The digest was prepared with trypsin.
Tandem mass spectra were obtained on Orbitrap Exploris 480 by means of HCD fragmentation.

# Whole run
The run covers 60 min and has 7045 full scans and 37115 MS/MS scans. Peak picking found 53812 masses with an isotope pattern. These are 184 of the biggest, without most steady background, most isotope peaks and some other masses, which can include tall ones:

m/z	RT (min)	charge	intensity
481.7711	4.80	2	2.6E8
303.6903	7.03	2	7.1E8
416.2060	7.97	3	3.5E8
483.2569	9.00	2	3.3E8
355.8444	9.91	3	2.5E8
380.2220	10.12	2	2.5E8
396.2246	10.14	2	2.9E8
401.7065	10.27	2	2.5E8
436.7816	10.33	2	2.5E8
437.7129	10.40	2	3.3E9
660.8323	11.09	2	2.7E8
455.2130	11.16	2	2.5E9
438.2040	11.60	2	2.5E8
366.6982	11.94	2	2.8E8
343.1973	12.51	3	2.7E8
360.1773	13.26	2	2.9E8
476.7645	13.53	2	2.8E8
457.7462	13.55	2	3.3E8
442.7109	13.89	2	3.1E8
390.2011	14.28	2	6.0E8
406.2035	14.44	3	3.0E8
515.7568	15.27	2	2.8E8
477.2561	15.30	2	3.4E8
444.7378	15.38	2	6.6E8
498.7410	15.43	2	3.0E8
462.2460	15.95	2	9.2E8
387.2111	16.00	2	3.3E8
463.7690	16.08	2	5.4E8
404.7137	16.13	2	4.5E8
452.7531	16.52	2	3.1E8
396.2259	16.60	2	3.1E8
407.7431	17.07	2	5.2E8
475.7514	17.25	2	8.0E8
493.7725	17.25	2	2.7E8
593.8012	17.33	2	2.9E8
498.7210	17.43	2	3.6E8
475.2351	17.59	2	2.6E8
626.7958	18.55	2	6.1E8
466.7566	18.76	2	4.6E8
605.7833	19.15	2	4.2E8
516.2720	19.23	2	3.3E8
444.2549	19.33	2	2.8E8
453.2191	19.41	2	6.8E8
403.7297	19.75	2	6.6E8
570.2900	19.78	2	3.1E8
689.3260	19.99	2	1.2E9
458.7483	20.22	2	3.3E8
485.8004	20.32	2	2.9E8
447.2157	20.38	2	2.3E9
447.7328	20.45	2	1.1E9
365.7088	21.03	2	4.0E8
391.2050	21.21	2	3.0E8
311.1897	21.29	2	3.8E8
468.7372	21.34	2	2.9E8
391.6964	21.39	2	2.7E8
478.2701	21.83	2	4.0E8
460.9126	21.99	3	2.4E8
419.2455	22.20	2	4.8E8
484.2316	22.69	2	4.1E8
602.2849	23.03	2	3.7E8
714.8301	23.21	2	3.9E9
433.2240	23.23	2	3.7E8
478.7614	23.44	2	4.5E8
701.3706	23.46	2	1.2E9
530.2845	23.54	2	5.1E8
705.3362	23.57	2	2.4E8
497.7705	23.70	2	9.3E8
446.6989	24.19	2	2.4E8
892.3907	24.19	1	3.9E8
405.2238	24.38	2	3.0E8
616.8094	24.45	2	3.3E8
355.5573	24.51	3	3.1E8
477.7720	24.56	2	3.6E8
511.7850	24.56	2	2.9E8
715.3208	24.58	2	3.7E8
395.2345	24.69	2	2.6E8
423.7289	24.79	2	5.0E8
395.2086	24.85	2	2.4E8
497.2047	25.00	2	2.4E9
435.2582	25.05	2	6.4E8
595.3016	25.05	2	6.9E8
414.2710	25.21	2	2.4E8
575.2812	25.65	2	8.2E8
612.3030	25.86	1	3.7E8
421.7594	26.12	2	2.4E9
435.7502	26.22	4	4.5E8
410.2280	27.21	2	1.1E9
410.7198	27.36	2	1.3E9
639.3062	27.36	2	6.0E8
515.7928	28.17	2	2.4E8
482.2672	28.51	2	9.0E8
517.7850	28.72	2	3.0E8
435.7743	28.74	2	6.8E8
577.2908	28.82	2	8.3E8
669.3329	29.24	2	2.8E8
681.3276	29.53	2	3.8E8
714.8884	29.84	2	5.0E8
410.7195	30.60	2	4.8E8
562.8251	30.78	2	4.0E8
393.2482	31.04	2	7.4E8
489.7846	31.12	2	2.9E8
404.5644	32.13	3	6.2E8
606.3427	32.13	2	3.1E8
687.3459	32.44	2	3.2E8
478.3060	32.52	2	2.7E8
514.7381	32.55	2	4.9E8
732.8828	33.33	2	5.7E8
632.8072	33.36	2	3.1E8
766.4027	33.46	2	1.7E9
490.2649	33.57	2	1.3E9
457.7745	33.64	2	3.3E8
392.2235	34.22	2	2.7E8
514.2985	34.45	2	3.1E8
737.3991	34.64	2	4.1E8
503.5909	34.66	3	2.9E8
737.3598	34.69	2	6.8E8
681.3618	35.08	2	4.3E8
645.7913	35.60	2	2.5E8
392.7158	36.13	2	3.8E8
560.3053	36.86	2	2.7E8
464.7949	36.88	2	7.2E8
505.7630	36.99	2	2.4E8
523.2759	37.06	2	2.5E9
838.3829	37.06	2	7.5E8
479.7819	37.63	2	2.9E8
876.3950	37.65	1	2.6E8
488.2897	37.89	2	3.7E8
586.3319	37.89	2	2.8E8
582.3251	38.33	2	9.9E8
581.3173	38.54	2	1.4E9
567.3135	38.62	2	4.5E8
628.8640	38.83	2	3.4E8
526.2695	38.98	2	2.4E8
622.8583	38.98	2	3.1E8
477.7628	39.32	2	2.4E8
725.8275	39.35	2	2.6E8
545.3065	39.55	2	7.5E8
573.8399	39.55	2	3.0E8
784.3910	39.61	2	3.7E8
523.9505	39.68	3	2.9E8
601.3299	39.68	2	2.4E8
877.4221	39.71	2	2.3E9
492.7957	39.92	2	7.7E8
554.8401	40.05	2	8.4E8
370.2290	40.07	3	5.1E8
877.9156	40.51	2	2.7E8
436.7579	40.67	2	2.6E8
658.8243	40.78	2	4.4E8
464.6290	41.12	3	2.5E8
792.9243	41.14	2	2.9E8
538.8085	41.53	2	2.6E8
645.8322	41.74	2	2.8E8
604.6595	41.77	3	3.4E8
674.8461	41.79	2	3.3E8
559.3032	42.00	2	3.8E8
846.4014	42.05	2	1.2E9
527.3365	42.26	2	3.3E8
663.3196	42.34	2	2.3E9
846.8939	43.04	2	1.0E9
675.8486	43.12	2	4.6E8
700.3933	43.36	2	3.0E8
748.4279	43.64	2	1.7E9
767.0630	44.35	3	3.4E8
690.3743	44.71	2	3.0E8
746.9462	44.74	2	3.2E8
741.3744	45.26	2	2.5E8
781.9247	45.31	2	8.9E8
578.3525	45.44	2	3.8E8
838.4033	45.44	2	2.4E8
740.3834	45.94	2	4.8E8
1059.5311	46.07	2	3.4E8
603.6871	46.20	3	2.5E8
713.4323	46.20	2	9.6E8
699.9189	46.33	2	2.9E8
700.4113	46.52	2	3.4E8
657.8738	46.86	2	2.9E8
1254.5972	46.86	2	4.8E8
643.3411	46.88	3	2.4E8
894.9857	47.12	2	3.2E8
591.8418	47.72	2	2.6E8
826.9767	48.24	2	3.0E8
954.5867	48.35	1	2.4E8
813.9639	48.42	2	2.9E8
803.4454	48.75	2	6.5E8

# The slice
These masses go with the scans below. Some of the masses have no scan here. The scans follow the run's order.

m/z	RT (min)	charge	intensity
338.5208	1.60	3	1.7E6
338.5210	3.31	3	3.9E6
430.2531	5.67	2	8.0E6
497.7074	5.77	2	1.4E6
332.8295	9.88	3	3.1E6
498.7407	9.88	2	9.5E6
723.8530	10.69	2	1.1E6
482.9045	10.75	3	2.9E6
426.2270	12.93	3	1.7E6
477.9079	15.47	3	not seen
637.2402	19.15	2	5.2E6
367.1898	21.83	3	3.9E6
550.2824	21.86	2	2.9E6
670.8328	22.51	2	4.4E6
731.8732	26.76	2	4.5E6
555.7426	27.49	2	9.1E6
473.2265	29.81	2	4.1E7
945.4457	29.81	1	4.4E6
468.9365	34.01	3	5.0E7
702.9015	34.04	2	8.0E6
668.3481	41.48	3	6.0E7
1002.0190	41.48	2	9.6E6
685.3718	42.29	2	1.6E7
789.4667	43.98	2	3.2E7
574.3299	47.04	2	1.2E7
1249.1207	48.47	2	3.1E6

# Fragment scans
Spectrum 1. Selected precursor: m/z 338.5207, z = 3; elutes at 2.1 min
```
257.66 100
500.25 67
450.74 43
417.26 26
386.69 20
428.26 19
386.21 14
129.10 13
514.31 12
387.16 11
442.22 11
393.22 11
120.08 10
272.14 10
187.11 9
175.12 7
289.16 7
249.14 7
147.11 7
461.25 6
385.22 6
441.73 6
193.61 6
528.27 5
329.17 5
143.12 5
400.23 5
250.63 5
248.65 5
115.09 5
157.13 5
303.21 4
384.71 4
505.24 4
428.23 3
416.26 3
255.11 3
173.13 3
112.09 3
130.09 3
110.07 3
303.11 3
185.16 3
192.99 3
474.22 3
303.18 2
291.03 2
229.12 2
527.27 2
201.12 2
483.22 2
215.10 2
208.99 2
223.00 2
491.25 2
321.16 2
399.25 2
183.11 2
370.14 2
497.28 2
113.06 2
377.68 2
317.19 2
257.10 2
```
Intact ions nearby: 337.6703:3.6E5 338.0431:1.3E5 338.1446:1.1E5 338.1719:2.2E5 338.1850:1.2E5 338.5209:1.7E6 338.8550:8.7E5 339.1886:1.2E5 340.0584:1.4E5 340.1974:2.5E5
What it could be:
#1 LDRDPNRK: 99%
Ion assignments: immonium R-NH3 at 112.09, y1-H2O at 129.10, y1-NH3 at 130.09, y1 at 147.11, a2 at 201.12, b2 at 229.12, y4-NH3++ at 249.14, b4++ at 250.63, y4++ at 257.66, internal DR at 272.14, y2 at 303.21, y6-NH3++ at 384.71, b3 at 385.22, internal DRD at 387.16, y6++ at 393.22, y3-H2O at 399.25, y3-NH3 at 400.23, y3 at 417.26, y7-H2O++ at 441.73, y7-NH3++ at 442.22, y7++ at 450.74, b4-NH3 at 483.22, y4-NH3 at 497.28, b4 at 500.25, y4 at 514.31

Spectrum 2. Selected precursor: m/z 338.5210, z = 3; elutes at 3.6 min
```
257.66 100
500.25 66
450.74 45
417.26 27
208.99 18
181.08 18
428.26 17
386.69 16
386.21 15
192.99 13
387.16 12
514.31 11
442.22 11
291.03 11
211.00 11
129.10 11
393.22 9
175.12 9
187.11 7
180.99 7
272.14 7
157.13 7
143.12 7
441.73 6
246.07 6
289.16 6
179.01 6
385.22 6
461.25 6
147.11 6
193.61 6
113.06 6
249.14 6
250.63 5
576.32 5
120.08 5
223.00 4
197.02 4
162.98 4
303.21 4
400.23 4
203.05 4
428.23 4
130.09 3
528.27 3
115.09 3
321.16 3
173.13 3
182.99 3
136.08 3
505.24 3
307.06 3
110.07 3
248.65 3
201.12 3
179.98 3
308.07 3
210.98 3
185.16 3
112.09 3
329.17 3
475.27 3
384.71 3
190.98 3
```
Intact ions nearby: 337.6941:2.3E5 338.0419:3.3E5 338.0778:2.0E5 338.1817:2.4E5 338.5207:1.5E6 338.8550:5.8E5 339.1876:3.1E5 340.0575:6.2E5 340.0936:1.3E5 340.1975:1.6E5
The same precursor as scan 1, but 2 min later. Recurring here: that scan's b4++, y1, y2, y3, y4, y4++, y6++ and y7++.
What it could be:
#1 LDRDPNRK: 99%
Ion assignments: immonium R-NH3 at 112.09, y1-H2O at 129.10, y1-NH3 at 130.09, y1 at 147.11, a2 at 201.12, y4-NH3++ at 249.14, b4++ at 250.63, y4++ at 257.66, internal DR at 272.14, y2 at 303.21, y6-NH3++ at 384.71, b3 at 385.22, internal DRD at 387.16, y6++ at 393.22, y3-NH3 at 400.23, y3 at 417.26, y7-H2O++ at 441.73, y7-NH3++ at 442.22, y7++ at 450.74, b4 at 500.25, y4 at 514.31

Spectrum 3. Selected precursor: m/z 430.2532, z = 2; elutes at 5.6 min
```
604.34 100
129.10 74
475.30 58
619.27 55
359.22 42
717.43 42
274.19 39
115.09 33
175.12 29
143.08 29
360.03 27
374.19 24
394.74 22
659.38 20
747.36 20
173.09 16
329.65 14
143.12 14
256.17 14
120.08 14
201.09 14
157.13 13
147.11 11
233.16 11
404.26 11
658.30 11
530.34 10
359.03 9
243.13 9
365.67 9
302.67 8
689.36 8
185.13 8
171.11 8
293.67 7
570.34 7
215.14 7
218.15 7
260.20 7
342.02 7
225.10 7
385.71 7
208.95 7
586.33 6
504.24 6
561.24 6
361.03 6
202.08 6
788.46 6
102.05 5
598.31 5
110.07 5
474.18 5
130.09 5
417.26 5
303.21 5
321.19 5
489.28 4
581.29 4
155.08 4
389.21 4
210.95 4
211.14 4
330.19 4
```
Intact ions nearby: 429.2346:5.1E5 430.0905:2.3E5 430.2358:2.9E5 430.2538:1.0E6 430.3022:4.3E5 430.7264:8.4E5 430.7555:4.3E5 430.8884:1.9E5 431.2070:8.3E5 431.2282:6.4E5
What it could be:
#1 AAIEATKR: 99%
Ion assignments: immonium E at 102.05, a2 at 115.09, b2 at 143.08, internal AT-H2O at 155.08, internal AI-CO at 157.13, internal AT at 173.09, y1 at 175.12, internal AI at 185.13, internal EA at 201.09, internal IE-CO at 215.14, internal IE at 243.13, b3 at 256.17, y5-H2O++ at 293.67, y5++ at 302.67, y2 at 303.21, y6++ at 359.22, y7++ at 394.74, y3 at 404.26, y4 at 475.30, y5-H2O at 586.33, y5 at 604.34, y6 at 717.43, y7 at 788.46
Apparently also in the isolation window: IKDDDVR, 2+, precursor 430.73. Ions: y2 at 274.19, y3 at 389.21, y4 at 504.24, y5 at 619.27, y6 at 747.36

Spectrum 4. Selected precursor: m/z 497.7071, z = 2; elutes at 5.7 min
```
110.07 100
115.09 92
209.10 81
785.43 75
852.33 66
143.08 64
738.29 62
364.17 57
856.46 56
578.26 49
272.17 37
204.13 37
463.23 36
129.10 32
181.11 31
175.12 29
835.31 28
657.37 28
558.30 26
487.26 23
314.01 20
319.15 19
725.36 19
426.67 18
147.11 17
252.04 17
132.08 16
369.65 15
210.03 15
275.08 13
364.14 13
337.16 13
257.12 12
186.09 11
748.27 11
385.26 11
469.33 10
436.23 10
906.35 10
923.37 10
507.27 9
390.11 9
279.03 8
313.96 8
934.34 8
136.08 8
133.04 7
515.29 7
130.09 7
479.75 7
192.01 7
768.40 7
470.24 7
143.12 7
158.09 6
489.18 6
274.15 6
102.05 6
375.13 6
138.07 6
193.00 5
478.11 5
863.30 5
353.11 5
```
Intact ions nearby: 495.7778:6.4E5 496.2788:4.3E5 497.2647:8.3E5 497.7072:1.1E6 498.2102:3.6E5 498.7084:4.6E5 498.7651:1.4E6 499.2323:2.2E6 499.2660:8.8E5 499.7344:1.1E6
What it could be:
#1 AANC(+57.02)DVC(+57.02)GK: 99%
Ion assignments: a2 at 115.09, y1-H2O at 129.10, y1-NH3 at 130.09, immonium C(cam) at 133.04, b2 at 143.08, y1 at 147.11, y2 at 204.13, b3 at 257.12, y3 at 364.17, y6++ at 369.65, internal C(+57.02)DV at 375.13, internal NC(+57.02)D at 390.11, y7++ at 426.67, y4 at 463.23, internal NC(+57.02)DV at 489.18, y5 at 578.26, y6 at 738.29, y7-NH3 at 835.31, y7 at 852.33, y8-NH3 at 906.35, y8 at 923.37

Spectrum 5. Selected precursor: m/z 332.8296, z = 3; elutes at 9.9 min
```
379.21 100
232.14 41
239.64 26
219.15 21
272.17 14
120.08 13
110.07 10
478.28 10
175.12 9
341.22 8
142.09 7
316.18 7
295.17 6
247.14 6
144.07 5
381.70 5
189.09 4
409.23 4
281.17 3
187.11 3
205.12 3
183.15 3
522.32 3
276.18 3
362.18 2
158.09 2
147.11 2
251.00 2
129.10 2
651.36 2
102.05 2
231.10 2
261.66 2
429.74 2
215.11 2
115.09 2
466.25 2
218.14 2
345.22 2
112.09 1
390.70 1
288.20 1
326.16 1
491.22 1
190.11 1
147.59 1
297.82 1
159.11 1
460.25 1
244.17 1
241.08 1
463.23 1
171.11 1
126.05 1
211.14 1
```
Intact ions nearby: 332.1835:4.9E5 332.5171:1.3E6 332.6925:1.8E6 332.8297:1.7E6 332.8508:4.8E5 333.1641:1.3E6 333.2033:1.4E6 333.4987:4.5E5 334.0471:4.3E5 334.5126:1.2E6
What it could be:
#1 DTEELHPR: 99%
Ion assignments: immonium E at 102.05, immonium H at 110.07, immonium R-NH3 at 112.09, y1-NH3 at 158.09, y1 at 175.12, a2 at 189.09, y3++ at 205.12, y4++ at 261.66, y2 at 272.17, y6-H2O++ at 381.70, y6++ at 390.70, y3 at 409.23, y4 at 522.32, y5 at 651.36

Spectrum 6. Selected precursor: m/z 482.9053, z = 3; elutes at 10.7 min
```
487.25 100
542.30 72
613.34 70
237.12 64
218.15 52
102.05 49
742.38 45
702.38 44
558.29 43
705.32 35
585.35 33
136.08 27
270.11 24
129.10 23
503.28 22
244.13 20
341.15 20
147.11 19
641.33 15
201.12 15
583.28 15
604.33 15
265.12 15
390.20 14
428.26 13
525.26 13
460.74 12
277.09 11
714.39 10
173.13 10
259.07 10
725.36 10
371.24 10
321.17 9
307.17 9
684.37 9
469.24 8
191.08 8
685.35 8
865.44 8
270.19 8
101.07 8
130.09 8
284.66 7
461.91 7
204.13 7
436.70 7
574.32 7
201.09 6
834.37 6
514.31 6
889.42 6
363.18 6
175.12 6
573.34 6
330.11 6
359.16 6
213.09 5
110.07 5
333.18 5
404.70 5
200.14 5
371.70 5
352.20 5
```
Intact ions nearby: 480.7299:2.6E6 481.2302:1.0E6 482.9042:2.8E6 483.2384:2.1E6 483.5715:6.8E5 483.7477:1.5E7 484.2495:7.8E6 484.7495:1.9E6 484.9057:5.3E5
What it could be:
#1 RLTGNAEM(+15.99)APGDAK: 99%
Ion assignments: immonium E at 102.05, y1-H2O at 129.10, y1-NH3 at 130.09, y1 at 147.11, y2-H2O at 200.14, internal AE at 201.09, y2-NH3 at 201.12, y2 at 218.15, y5++ at 244.13, internal EM(+15.99)-H2O at 259.07, internal PGD at 270.11, b2 at 270.19, internal EM(+15.99) at 277.09, b6++ at 307.17, y3 at 333.18, internal APGD at 341.15, b7-NH3++ at 363.18, b3 at 371.24, b7++ at 371.70, y4 at 390.20, b4 at 428.26, b8-NH3++ at 436.70, y5-H2O at 469.24, y5 at 487.25, a5 at 514.31, b5 at 542.30, y6 at 558.29, a6 at 585.35, b6 at 613.34, y7-CH4SO at 641.33, y7 at 705.32, a7 at 714.39, b7-NH3 at 725.36, b7 at 742.38, y8 at 834.37, b8 at 889.42

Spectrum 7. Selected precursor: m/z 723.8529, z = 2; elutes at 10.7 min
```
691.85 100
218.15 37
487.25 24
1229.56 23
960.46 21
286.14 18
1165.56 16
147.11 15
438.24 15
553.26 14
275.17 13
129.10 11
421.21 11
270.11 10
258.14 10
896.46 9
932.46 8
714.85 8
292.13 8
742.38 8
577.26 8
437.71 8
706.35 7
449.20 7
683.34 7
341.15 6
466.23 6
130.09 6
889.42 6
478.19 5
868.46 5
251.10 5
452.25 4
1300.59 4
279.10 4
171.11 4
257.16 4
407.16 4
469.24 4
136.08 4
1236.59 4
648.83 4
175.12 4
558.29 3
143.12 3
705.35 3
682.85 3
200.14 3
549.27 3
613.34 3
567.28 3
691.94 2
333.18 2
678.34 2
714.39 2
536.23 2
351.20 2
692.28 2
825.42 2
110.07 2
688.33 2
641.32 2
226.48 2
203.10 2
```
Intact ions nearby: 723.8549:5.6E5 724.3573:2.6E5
The same neutral mass as scan 6, in a different charge state and at about the same time. Recurring here: scan 6's b6, b7, b8, y1, y2, y3, y5 and y6.
What it could be:
#1 RLTGNAEM(+15.99)APGDAK: 99%
Ion assignments: y1-H2O at 129.10, y1-NH3 at 130.09, y1 at 147.11, y2-H2O at 200.14, y2 at 218.15, internal PGD at 270.11, y3 at 333.18, internal APGD at 341.15, y5-H2O at 469.24, y5 at 487.25, y6 at 558.29, b6 at 613.34, y7-CH4SO at 641.32, parent-CH4SO++ at 691.85, a7 at 714.39, parent-H2O++ at 714.85, b7 at 742.38, b8-CH4SO at 825.42, b8 at 889.42, b9-CH4SO at 896.46, a9 at 932.46, b9 at 960.46, b12-CH4SO at 1165.56, b12 at 1229.56, b13-CH4SO at 1236.59, b13 at 1300.59

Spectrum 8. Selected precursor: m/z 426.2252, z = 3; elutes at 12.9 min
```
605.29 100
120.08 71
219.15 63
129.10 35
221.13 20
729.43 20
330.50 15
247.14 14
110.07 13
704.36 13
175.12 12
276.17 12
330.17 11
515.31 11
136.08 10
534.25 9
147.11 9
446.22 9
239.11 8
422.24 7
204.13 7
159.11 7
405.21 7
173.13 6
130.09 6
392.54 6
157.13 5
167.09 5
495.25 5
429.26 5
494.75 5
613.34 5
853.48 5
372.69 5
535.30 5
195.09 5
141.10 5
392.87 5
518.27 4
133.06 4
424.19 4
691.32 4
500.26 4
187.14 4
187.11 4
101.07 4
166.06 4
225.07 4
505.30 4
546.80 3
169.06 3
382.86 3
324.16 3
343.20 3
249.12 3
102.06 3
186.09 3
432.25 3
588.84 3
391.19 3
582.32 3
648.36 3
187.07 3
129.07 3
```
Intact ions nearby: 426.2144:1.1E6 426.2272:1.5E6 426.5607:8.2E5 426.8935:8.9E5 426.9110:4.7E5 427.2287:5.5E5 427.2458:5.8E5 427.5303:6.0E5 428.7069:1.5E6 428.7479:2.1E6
What it could be: unidentified

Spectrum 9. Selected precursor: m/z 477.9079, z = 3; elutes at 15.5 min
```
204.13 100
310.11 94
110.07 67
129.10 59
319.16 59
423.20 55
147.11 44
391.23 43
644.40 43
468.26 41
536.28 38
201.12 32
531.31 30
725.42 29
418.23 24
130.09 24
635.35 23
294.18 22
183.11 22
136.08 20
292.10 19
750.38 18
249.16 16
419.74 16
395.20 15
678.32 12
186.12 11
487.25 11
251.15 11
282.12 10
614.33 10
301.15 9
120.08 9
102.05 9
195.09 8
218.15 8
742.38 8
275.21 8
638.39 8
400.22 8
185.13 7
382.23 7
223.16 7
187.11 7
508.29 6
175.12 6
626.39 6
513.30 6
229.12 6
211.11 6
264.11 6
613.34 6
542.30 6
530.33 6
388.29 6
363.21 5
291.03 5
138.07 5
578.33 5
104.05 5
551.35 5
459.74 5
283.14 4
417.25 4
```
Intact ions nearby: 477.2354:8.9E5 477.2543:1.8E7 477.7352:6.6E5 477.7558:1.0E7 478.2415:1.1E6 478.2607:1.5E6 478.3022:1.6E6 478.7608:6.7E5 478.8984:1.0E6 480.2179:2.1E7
What it could be:
#1 RLTGNAEMAPGDAK isolated at M+1: 85%
Ion assignments: immonium E at 102.05, immonium M at 104.05, y1-H2O at 129.10, y1-NH3 at 130.09, y1 at 147.11, b3++ at 186.12, y2-NH3 at 201.12, y2 at 218.15, y5 at 487.25, b5 at 542.30, b6 at 613.34, b7 at 742.38

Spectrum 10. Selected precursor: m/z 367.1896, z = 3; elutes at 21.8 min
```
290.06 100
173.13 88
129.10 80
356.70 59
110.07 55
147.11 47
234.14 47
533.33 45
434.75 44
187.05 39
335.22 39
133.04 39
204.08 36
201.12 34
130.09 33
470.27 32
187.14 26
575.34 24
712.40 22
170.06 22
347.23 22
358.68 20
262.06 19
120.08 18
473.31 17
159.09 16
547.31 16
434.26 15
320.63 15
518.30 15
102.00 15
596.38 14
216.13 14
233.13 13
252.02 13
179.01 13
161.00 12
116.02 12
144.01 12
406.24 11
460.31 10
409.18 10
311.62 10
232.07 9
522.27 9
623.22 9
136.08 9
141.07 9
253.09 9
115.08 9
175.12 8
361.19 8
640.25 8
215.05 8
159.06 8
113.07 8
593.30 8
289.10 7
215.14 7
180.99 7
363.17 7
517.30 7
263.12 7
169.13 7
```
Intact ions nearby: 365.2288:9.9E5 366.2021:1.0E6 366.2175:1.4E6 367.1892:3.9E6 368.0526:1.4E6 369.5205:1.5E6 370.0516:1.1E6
What it could be:
#1 C(+57.02)AGVHDILSK: 99%
Ion assignments: immonium H at 110.07, y1-H2O at 129.10, y1-NH3 at 130.09, a1 at 133.04, y1 at 147.11, a2 at 204.08, y2-H2O at 216.13, b2 at 232.07, y2 at 234.14, b5++ at 263.12, b3 at 289.10, b6-H2O++ at 311.62, b6++ at 320.63, y3 at 347.23, y6++ at 356.70, parent-H2O+++ at 361.19, y7++ at 406.24, internal GVHD at 409.18, y8++ at 434.75, y4 at 460.31, y9++ at 470.27, y5 at 575.34, b6 at 640.25, y6 at 712.40

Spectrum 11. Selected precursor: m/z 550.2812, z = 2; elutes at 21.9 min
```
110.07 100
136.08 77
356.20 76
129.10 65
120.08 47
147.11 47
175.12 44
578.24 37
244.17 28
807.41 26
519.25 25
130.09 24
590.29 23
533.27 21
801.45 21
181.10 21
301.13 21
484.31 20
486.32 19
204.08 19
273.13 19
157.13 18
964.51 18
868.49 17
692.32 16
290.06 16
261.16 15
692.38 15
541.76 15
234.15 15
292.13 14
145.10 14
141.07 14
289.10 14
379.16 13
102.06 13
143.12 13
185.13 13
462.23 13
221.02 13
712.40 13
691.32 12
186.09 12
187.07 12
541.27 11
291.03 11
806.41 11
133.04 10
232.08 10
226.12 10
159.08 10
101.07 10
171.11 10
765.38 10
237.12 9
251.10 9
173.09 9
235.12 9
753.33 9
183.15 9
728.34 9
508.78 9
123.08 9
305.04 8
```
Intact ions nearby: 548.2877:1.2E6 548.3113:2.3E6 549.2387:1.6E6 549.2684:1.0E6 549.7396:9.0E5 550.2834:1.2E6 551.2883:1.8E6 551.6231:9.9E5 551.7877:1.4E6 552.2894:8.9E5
The same neutral mass as scan 10, at another charge and at about the same time. The peaks in common include scan 10's b2, b3, y1, y2 and y6.
What it could be:
#1 C(+57.02)AGVHDILSK: 85%
Ion assignments: immonium H at 110.07, y1-H2O at 129.10, y1-NH3 at 130.09, a1 at 133.04, y1 at 147.11, a2 at 204.08, b2 at 232.08, y2 at 234.15, b3 at 289.10, parent-H2O++ at 541.27, y6 at 712.40, b7 at 753.33, y8 at 868.49

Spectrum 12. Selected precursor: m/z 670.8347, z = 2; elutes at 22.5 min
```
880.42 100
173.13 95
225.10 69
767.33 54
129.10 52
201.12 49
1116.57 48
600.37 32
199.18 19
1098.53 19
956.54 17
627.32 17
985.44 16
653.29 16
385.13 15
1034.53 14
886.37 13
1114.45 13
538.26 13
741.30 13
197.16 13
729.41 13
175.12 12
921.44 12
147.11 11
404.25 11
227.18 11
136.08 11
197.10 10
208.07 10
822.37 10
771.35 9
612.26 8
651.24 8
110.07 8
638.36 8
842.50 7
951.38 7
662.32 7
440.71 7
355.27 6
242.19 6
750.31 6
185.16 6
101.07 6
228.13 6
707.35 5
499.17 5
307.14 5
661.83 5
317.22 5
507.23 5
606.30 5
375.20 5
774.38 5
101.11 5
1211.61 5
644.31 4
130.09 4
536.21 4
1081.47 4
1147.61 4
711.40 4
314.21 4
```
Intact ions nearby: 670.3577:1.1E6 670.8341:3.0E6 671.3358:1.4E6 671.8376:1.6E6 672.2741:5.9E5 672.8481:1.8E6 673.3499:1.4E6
What it could be:
#1 SHC(+57.02)NIEPVSGLK: 99%
Ion assignments: immonium K at 101.11, immonium H at 110.07, y1-H2O at 129.10, y1-NH3 at 130.09, y1 at 147.11, a2 at 197.10, b2 at 225.10, y3 at 317.22, b3 at 385.13, y4 at 404.25, b4 at 499.17, y6 at 600.37, b5 at 612.26, y11++ at 627.32, parent-H2O++ at 661.83, parent-NH3++ at 662.32, y7-H2O at 711.40, y7 at 729.41, b6 at 741.30, y8 at 842.50, y9 at 956.54, b10 at 1081.47, y10 at 1116.57
Apparently also in the isolation window: KIIVDTYGGM(+15.99)AR, 2+, precursor 670.36. Ions: y1 at 175.12, b2 at 242.19, b3 at 355.27, y5 at 507.23, y7 at 771.35, y8 at 886.37, y9 at 985.44, y10 at 1098.53, y11 at 1211.61

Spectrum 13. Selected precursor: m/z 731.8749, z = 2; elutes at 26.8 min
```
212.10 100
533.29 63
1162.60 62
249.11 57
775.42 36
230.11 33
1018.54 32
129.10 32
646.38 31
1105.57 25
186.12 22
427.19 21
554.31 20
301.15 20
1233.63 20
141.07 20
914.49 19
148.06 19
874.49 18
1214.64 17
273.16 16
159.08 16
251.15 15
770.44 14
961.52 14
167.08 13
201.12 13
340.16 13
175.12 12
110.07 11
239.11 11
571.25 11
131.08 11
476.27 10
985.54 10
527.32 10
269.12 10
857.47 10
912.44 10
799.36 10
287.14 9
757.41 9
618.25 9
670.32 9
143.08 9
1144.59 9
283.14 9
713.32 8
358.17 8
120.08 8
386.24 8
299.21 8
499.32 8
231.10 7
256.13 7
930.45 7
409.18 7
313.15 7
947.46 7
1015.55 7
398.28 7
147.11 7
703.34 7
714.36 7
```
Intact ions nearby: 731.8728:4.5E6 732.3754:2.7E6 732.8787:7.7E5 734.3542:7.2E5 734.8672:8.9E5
What it could be:
#1 GTAAGSGSVEIGKVTE: 99%
Ion assignments: a2 at 131.08, b2-H2O at 141.07, internal AA at 143.08, y1 at 148.06, b2 at 159.08, internal GK at 186.12, internal VT at 201.12, b3-H2O at 212.10, b3 at 230.11, y2-H2O at 231.10, y2 at 249.11, a4 at 273.16, b4-H2O at 283.14, internal AAGS at 287.14, internal IGK at 299.21, b4 at 301.15, b5-H2O at 340.16, b5 at 358.17, internal GKVT at 386.24, internal IGKV at 398.28, b6-H2O at 427.19, y4 at 476.27, y5 at 533.29, b8-H2O at 571.25, y6 at 646.38, b9-H2O at 670.32, y7-H2O at 757.41, y7 at 775.42, b10-H2O at 799.36, y8 at 874.49, b11-H2O at 912.44, b11 at 930.45, y9 at 961.52, y10 at 1018.54, y11 at 1105.57, y12-H2O at 1144.59, y12 at 1162.60, b14 at 1214.64, y13 at 1233.63

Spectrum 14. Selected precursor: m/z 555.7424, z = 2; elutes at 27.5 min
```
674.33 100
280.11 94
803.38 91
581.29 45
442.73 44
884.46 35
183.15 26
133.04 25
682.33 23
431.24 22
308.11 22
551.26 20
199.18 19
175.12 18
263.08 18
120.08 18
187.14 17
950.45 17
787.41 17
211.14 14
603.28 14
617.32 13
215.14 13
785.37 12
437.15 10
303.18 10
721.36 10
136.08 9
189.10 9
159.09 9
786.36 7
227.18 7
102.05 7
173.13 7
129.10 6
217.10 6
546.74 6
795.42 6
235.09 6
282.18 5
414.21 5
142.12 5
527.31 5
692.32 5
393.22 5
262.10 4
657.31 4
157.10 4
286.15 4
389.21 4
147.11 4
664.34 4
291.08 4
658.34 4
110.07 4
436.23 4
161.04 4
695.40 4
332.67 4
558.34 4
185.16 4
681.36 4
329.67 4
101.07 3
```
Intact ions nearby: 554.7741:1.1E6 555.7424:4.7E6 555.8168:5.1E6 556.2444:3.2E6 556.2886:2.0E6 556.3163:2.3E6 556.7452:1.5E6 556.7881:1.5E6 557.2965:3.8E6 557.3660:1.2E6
What it could be:
#1 C(+57.02)FEGWQQR: 99%
Ion assignments: immonium Q at 101.07, immonium E at 102.05, immonium F at 120.08, a1 at 133.04, immonium W at 159.09, y1 at 175.12, a2 at 280.11, y2-NH3 at 286.15, y2 at 303.18, b2 at 308.11, y3-NH3 at 414.21, y3 at 431.24, b3 at 437.15, parent-H2O++ at 546.74, y4 at 617.32, y5-NH3 at 657.31, y5 at 674.33, y6-H2O at 785.37, y6 at 803.38, y7 at 950.45

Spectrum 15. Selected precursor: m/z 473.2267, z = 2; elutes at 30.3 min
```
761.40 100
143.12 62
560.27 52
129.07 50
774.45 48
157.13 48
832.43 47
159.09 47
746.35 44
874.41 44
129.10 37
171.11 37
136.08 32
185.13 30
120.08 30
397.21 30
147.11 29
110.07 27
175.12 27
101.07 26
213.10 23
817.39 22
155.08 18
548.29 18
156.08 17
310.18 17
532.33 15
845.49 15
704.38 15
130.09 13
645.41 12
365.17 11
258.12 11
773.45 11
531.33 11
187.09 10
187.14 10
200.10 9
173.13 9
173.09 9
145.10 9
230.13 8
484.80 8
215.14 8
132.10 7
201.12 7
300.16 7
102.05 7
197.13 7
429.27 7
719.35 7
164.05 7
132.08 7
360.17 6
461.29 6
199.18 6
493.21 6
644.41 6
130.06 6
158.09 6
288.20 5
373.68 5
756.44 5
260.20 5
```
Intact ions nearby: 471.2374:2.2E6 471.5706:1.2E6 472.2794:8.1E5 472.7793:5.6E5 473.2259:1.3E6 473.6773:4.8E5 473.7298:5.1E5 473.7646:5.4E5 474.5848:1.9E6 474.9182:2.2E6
What it could be:
#1 AGAWYSYK: 99%
Ion assignments: a2 at 101.07, b2 at 129.07, y1-H2O at 129.10, y1-NH3 at 130.09, immonium Y at 136.08, y1 at 147.11, immonium W at 159.09, b3 at 200.10, y2 at 310.18, y5-NH3++ at 365.17, y5++ at 373.68, y3 at 397.21, y4 at 560.27, y5 at 746.35, y6 at 817.39, y7 at 874.41

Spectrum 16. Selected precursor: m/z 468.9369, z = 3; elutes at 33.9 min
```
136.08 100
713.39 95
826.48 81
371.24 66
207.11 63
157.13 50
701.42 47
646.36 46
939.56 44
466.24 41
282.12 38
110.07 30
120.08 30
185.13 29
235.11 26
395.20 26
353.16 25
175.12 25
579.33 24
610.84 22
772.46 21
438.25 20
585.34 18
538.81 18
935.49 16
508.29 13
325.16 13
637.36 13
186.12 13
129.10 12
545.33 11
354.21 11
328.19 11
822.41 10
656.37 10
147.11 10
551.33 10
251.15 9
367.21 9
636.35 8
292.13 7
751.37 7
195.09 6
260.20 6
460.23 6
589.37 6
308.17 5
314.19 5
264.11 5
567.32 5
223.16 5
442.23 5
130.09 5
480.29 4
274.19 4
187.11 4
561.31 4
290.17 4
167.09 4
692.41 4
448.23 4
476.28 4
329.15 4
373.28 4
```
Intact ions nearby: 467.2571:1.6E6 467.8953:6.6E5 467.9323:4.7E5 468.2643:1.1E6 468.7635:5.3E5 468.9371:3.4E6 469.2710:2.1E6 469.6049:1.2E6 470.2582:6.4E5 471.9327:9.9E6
What it could be:
#1 IASGHLLGADVPVR: 99%
Ion assignments: immonium H at 110.07, a2 at 157.13, internal GH-CO at 167.09, y1 at 175.12, b2 at 185.13, y3++ at 186.12, internal GH at 195.09, internal HL-CO at 223.16, internal HL at 251.15, internal SGH-H2O at 264.11, y2 at 274.19, internal SGH at 282.12, b6++ at 290.17, internal GHL at 308.17, internal ASGH at 353.16, y3-NH3 at 354.21, y3 at 371.24, internal SGHL at 395.20, a5 at 438.25, b5-H2O at 448.23, b5 at 466.24, y10++ at 538.81, a6 at 551.33, b6-H2O at 561.31, y11++ at 567.32, b6 at 579.33, y5 at 585.34, y12++ at 610.84, y13-H2O++ at 637.36, y13++ at 646.36, y6 at 656.37, b7 at 692.41, y7 at 713.39, y8 at 826.48, b10 at 935.49, y9 at 939.56
Apparently also in the isolation window: YAGVGDIIK, 2+, precursor 468.26. Ions: y1 at 147.11, b2 at 235.11, y2 at 260.20, b3 at 292.13, y3 at 373.28, y5 at 545.33, y7 at 701.42, y8 at 772.46

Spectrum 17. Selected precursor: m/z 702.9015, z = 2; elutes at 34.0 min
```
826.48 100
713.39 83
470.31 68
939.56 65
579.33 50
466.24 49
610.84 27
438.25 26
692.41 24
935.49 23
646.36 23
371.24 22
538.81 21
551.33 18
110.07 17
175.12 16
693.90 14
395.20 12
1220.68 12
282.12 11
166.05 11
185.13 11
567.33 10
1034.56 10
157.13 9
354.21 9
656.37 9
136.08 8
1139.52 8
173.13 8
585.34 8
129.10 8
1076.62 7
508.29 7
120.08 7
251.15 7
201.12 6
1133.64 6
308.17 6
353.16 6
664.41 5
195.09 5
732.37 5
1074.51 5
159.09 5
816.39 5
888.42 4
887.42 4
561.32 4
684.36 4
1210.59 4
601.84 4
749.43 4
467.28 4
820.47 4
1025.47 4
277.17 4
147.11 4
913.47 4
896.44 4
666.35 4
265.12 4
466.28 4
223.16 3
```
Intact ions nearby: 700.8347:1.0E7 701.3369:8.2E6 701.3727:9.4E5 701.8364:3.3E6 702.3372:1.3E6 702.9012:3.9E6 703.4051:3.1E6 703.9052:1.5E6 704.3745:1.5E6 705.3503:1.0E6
The same neutral mass as scan 16, in a different charge state and at about the same time. Recurring here: that scan's y6, y7, y8, y9, y10++, y11++, y12++ and y13++.
What it could be:
#1 IASGHLLGADVPVR: 99%
Ion assignments: immonium H at 110.07, a2 at 157.13, y1 at 175.12, b2 at 185.13, internal GH at 195.09, internal HL-CO at 223.16, internal HL at 251.15, internal SGH at 282.12, internal GHL at 308.17, internal ASGH at 353.16, y3-NH3 at 354.21, y3 at 371.24, internal SGHL at 395.20, a5 at 438.25, b5 at 466.24, y4 at 470.31, y10++ at 538.81, a6 at 551.33, b6-H2O at 561.32, y11++ at 567.33, b6 at 579.33, y5 at 585.34, y12-H2O++ at 601.84, y12++ at 610.84, y13++ at 646.36, y6 at 656.37, a7 at 664.41, b7 at 692.41, parent-H2O++ at 693.90, y7 at 713.39, b8 at 749.43, b9 at 820.47, y8 at 826.48, b10 at 935.49, y9 at 939.56, b11 at 1034.56, y10 at 1076.62, y11 at 1133.64, y12 at 1220.68

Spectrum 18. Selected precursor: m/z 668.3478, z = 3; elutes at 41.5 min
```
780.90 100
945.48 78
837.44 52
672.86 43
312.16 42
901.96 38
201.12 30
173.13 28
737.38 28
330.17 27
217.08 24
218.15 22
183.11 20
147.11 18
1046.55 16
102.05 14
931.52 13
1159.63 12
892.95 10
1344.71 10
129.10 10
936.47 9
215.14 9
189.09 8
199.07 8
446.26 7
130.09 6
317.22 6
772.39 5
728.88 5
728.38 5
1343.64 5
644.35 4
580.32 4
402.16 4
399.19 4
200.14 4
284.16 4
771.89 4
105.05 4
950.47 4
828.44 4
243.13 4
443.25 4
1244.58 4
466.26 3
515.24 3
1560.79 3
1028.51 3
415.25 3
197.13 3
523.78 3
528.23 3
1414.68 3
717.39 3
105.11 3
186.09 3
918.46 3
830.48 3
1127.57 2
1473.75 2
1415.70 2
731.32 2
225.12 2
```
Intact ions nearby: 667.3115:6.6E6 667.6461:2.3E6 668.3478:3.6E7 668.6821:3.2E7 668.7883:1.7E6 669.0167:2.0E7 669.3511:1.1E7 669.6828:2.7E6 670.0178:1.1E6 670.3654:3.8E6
What it could be:
#1 ISELSEGQIDTLRDEVAK: 99%
Ion assignments: immonium E at 102.05, y1-H2O at 129.10, y1-NH3 at 130.09, y1 at 147.11, a2 at 173.13, b2-H2O at 183.11, internal GQ at 186.09, internal SE-CO at 189.09, internal TL-H2O at 197.13, internal SE-H2O at 199.07, y2-H2O at 200.14, b2 at 201.12, internal TL at 215.14, internal SE at 217.08, y2 at 218.15, internal EL-H2O at 225.12, internal EL at 243.13, b3-H2O at 312.16, y3 at 317.22, b3 at 330.17, internal SEGQ at 402.16, a4 at 415.25, b4 at 443.25, y4 at 446.26, y8++ at 466.26, y9++ at 523.78, y10++ at 580.32, y11++ at 644.35, y12++ at 672.86, y6 at 717.39, y13-H2O++ at 728.38, y13-H2O++ M+1 at 728.88, y13++ at 737.38, y14-H2O++ at 771.89, y14-NH3++ at 772.39, y14++ at 780.90, y15-H2O++ at 828.44, y7 at 830.48, y15++ at 837.44, y16-H2O++ at 892.95, y16++ at 901.96, y8 at 931.52, y17-H2O++ at 936.47, y17++ at 945.48, y9 at 1046.55, y10 at 1159.63, y12 at 1344.71, y13 at 1473.75, y14 at 1560.79

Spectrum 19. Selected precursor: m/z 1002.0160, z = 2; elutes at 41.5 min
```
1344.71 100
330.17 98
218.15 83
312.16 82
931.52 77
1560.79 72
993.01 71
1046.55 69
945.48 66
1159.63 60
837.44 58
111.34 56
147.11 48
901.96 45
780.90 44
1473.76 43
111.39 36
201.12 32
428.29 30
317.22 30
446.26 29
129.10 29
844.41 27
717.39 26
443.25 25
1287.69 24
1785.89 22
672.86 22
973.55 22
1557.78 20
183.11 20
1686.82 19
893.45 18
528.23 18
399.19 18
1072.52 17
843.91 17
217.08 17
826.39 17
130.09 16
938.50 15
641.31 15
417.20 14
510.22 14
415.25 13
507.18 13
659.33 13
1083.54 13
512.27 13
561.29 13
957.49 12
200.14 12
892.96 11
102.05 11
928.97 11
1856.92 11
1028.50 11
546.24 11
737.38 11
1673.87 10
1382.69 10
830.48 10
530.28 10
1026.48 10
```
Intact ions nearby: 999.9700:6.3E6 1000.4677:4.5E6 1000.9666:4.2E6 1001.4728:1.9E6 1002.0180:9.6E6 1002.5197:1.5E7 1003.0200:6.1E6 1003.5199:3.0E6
The same neutral mass as scan 18, in a different charge state and at about the same time. Shared peaks include scan 18's y12++, y13, y13++, y14, y14++, y15++, y16++ and y17++.
What it could be:
#1 ISELSEGQIDTLRDEVAK: 99%
Ion assignments: immonium E at 102.05, y1-H2O at 129.10, y1-NH3 at 130.09, y1 at 147.11, b2-H2O at 183.11, y2-H2O at 200.14, b2 at 201.12, internal SE at 217.08, y2 at 218.15, b3-H2O at 312.16, y3 at 317.22, b3 at 330.17, a4 at 415.25, internal SELS at 417.20, b4 at 443.25, y4 at 446.26, b5-H2O at 512.27, b5 at 530.28, y5 at 561.29, b6-H2O at 641.31, b6 at 659.33, y12++ at 672.86, y6 at 717.39, y13++ at 737.38, y14++ at 780.90, b8-H2O at 826.39, y15++ at 837.44, b15++ at 843.91, b8 at 844.41, y16-H2O++ at 892.96, b16++ at 893.45, y16++ at 901.96, b17++ at 928.97, y8 at 931.52, y17++ at 945.48, b9 at 957.49, parent-H2O++ at 993.01, y9 at 1046.55, b10 at 1072.52, y10 at 1159.63, y11 at 1287.69, y12 at 1344.71, y13 at 1473.76, b14 at 1557.78, y14 at 1560.79, y15 at 1673.87, b15 at 1686.82, b16 at 1785.89, b17 at 1856.92

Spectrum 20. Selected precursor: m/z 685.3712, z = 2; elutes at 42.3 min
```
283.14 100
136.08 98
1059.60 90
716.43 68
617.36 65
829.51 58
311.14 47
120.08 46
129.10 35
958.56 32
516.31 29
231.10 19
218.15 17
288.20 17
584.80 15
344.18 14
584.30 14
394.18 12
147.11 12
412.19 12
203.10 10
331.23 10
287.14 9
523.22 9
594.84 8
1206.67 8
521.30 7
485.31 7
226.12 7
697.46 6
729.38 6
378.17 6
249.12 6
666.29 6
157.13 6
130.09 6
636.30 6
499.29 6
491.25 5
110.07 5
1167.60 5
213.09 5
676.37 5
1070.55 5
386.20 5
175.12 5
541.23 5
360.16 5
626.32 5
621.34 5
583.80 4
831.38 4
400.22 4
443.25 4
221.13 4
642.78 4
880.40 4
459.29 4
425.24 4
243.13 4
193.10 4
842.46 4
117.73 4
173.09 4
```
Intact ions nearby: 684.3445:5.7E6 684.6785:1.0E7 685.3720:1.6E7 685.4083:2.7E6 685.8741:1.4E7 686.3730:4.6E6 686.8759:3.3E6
What it could be:
#1 YFTELVTGQIAK: 99%
Ion assignments: immonium F at 120.08, y1-H2O at 129.10, y1-NH3 at 130.09, immonium Y at 136.08, y1 at 147.11, internal TE-CO at 203.10, internal TE-H2O at 213.09, y2 at 218.15, internal FT-CO at 221.13, internal TE at 231.10, internal EL at 243.13, internal FT at 249.12, a2 at 283.14, internal TGQ at 287.14, b2 at 311.14, y3 at 331.23, internal TEL at 344.18, internal FTE-H2O at 360.16, internal FTE at 378.17, internal VTGQ at 386.20, b3-H2O at 394.18, internal TGQI at 400.22, b3 at 412.19, internal TELV at 443.25, y4 at 459.29, internal FTEL at 491.25, y5-NH3 at 499.29, y5 at 516.31, y10-H2O++ at 521.30, b4-H2O at 523.22, b4 at 541.23, y11-H2O++ at 594.84, y6 at 617.36, b5-H2O at 636.30, parent-H2O++ at 676.37, y7 at 716.43, y8 at 829.51, y9 at 958.56, y10 at 1059.60, y11 at 1206.67

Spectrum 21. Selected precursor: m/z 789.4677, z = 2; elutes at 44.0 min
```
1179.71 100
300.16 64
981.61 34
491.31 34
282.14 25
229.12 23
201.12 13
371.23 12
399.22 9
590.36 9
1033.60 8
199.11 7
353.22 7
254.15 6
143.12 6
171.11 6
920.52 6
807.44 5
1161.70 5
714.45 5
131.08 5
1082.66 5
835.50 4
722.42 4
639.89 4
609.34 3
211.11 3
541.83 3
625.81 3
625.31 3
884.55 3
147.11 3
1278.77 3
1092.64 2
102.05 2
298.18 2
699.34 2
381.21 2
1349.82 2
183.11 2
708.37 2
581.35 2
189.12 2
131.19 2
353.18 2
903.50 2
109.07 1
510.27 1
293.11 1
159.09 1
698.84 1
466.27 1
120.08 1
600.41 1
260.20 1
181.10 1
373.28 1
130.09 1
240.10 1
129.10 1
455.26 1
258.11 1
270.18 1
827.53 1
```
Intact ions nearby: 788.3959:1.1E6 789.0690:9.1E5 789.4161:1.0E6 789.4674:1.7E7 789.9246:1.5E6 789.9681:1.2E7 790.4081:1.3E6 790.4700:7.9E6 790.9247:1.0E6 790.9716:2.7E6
What it could be:
#1 EVAVPTPGINQVLIK: 99%
Ion assignments: a1 at 102.05, y1-H2O at 129.10, y1-NH3 at 130.09, internal VA-CO at 143.12, y1 at 147.11, internal VA at 171.11, internal PT-H2O at 181.10, internal PT at 199.11, a2 at 201.12, b2-H2O at 211.11, b2 at 229.12, y2 at 260.20, internal VAV at 270.18, b3-H2O at 282.14, internal VPT at 298.18, b3 at 300.16, internal PTPG at 353.18, a4 at 371.23, y3 at 373.28, b4-H2O at 381.21, b4 at 399.22, internal INQV at 455.26, internal PTPGI at 466.27, y9++ at 491.31, internal PGINQ at 510.27, y10++ at 541.83, y11-H2O++ at 581.35, y11++ at 590.36, y5 at 600.41, internal PGINQV at 609.34, y12++ at 639.89, y6 at 714.45, y7 at 827.53, y8 at 884.55, y9 at 981.61, y10 at 1082.66, y11-H2O at 1161.70, y11 at 1179.71, y12 at 1278.77, y13 at 1349.82

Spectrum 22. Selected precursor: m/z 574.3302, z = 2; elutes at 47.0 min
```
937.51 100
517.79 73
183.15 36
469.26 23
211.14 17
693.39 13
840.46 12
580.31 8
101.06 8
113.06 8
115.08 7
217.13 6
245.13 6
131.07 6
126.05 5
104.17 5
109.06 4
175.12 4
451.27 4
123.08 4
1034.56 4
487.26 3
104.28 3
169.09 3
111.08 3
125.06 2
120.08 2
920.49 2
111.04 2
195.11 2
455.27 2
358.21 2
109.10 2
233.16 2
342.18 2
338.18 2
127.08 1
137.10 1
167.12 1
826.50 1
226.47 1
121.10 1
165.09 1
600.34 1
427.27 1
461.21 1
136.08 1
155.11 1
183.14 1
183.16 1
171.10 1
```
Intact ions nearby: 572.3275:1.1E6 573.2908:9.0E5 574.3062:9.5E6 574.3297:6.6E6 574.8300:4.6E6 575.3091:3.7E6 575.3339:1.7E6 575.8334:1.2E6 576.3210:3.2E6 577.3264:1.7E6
What it could be:
#1 LPPFIEIYR: 99%
Ion assignments: immonium F at 120.08, immonium Y at 136.08, internal PP-CO at 167.12, y1 at 175.12, a2 at 183.15, internal PP at 195.11, b2 at 211.14, internal PF-CO at 217.13, internal PF at 245.13, y2 at 338.18, internal PPF at 342.18, internal PFI at 358.21, a4 at 427.27, y3 at 451.27, b4 at 455.27, y7++ at 469.26, internal PFIE at 487.26, y8++ at 517.79, y4 at 580.31, internal PFIEI at 600.34, y5 at 693.39, y6 at 840.46, y7-NH3 at 920.49, y7 at 937.51, y8 at 1034.56

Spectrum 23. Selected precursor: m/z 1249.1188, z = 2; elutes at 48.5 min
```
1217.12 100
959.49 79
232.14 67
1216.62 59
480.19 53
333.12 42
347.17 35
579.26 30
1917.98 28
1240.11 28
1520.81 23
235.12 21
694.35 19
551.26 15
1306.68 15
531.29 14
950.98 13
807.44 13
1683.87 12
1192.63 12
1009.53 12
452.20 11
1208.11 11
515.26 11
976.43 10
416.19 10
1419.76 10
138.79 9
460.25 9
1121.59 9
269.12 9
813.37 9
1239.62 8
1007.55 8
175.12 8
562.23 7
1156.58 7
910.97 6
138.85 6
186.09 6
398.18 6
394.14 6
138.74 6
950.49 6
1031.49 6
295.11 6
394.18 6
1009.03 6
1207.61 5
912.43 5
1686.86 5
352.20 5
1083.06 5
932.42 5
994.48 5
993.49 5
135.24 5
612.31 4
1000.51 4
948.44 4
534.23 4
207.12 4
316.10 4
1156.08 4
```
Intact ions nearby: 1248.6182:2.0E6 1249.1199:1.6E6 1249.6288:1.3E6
What it could be:
#1 LDALAGWHQHFEYLREALDGR: 90%
Ion assignments: y1 at 175.12, y2 at 232.14, y3 at 347.17, y4 at 460.25, y5 at 531.29, parent-H2O++ at 1240.11

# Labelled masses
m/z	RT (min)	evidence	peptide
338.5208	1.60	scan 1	LDRDPNRK
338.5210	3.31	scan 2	LDRDPNRK
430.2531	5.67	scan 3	AAIEATKR
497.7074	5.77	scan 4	AANC(+57.02)DVC(+57.02)GK
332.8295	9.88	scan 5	DTEELHPR
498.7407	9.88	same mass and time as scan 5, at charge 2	DTEELHPR
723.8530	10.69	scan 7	RLTGNAEM(+15.99)APGDAK
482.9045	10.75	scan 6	RLTGNAEM(+15.99)APGDAK
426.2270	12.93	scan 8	no label
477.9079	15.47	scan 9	RLTGNAEMAPGDAK isolated at M+1
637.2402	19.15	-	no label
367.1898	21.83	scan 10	C(+57.02)AGVHDILSK
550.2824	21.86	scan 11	C(+57.02)AGVHDILSK
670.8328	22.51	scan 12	SHC(+57.02)NIEPVSGLK
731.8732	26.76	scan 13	GTAAGSGSVEIGKVTE
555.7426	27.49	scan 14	C(+57.02)FEGWQQR
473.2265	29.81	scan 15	AGAWYSYK
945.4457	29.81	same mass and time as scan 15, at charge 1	AGAWYSYK
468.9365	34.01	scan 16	IASGHLLGADVPVR
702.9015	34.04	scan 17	IASGHLLGADVPVR
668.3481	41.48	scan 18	ISELSEGQIDTLRDEVAK
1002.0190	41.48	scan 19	ISELSEGQIDTLRDEVAK
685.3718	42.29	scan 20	YFTELVTGQIAK
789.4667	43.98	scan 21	EVAVPTPGINQVLIK
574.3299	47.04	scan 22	LPPFIEIYR
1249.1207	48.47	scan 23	LDALAGWHQHFEYLREALDGR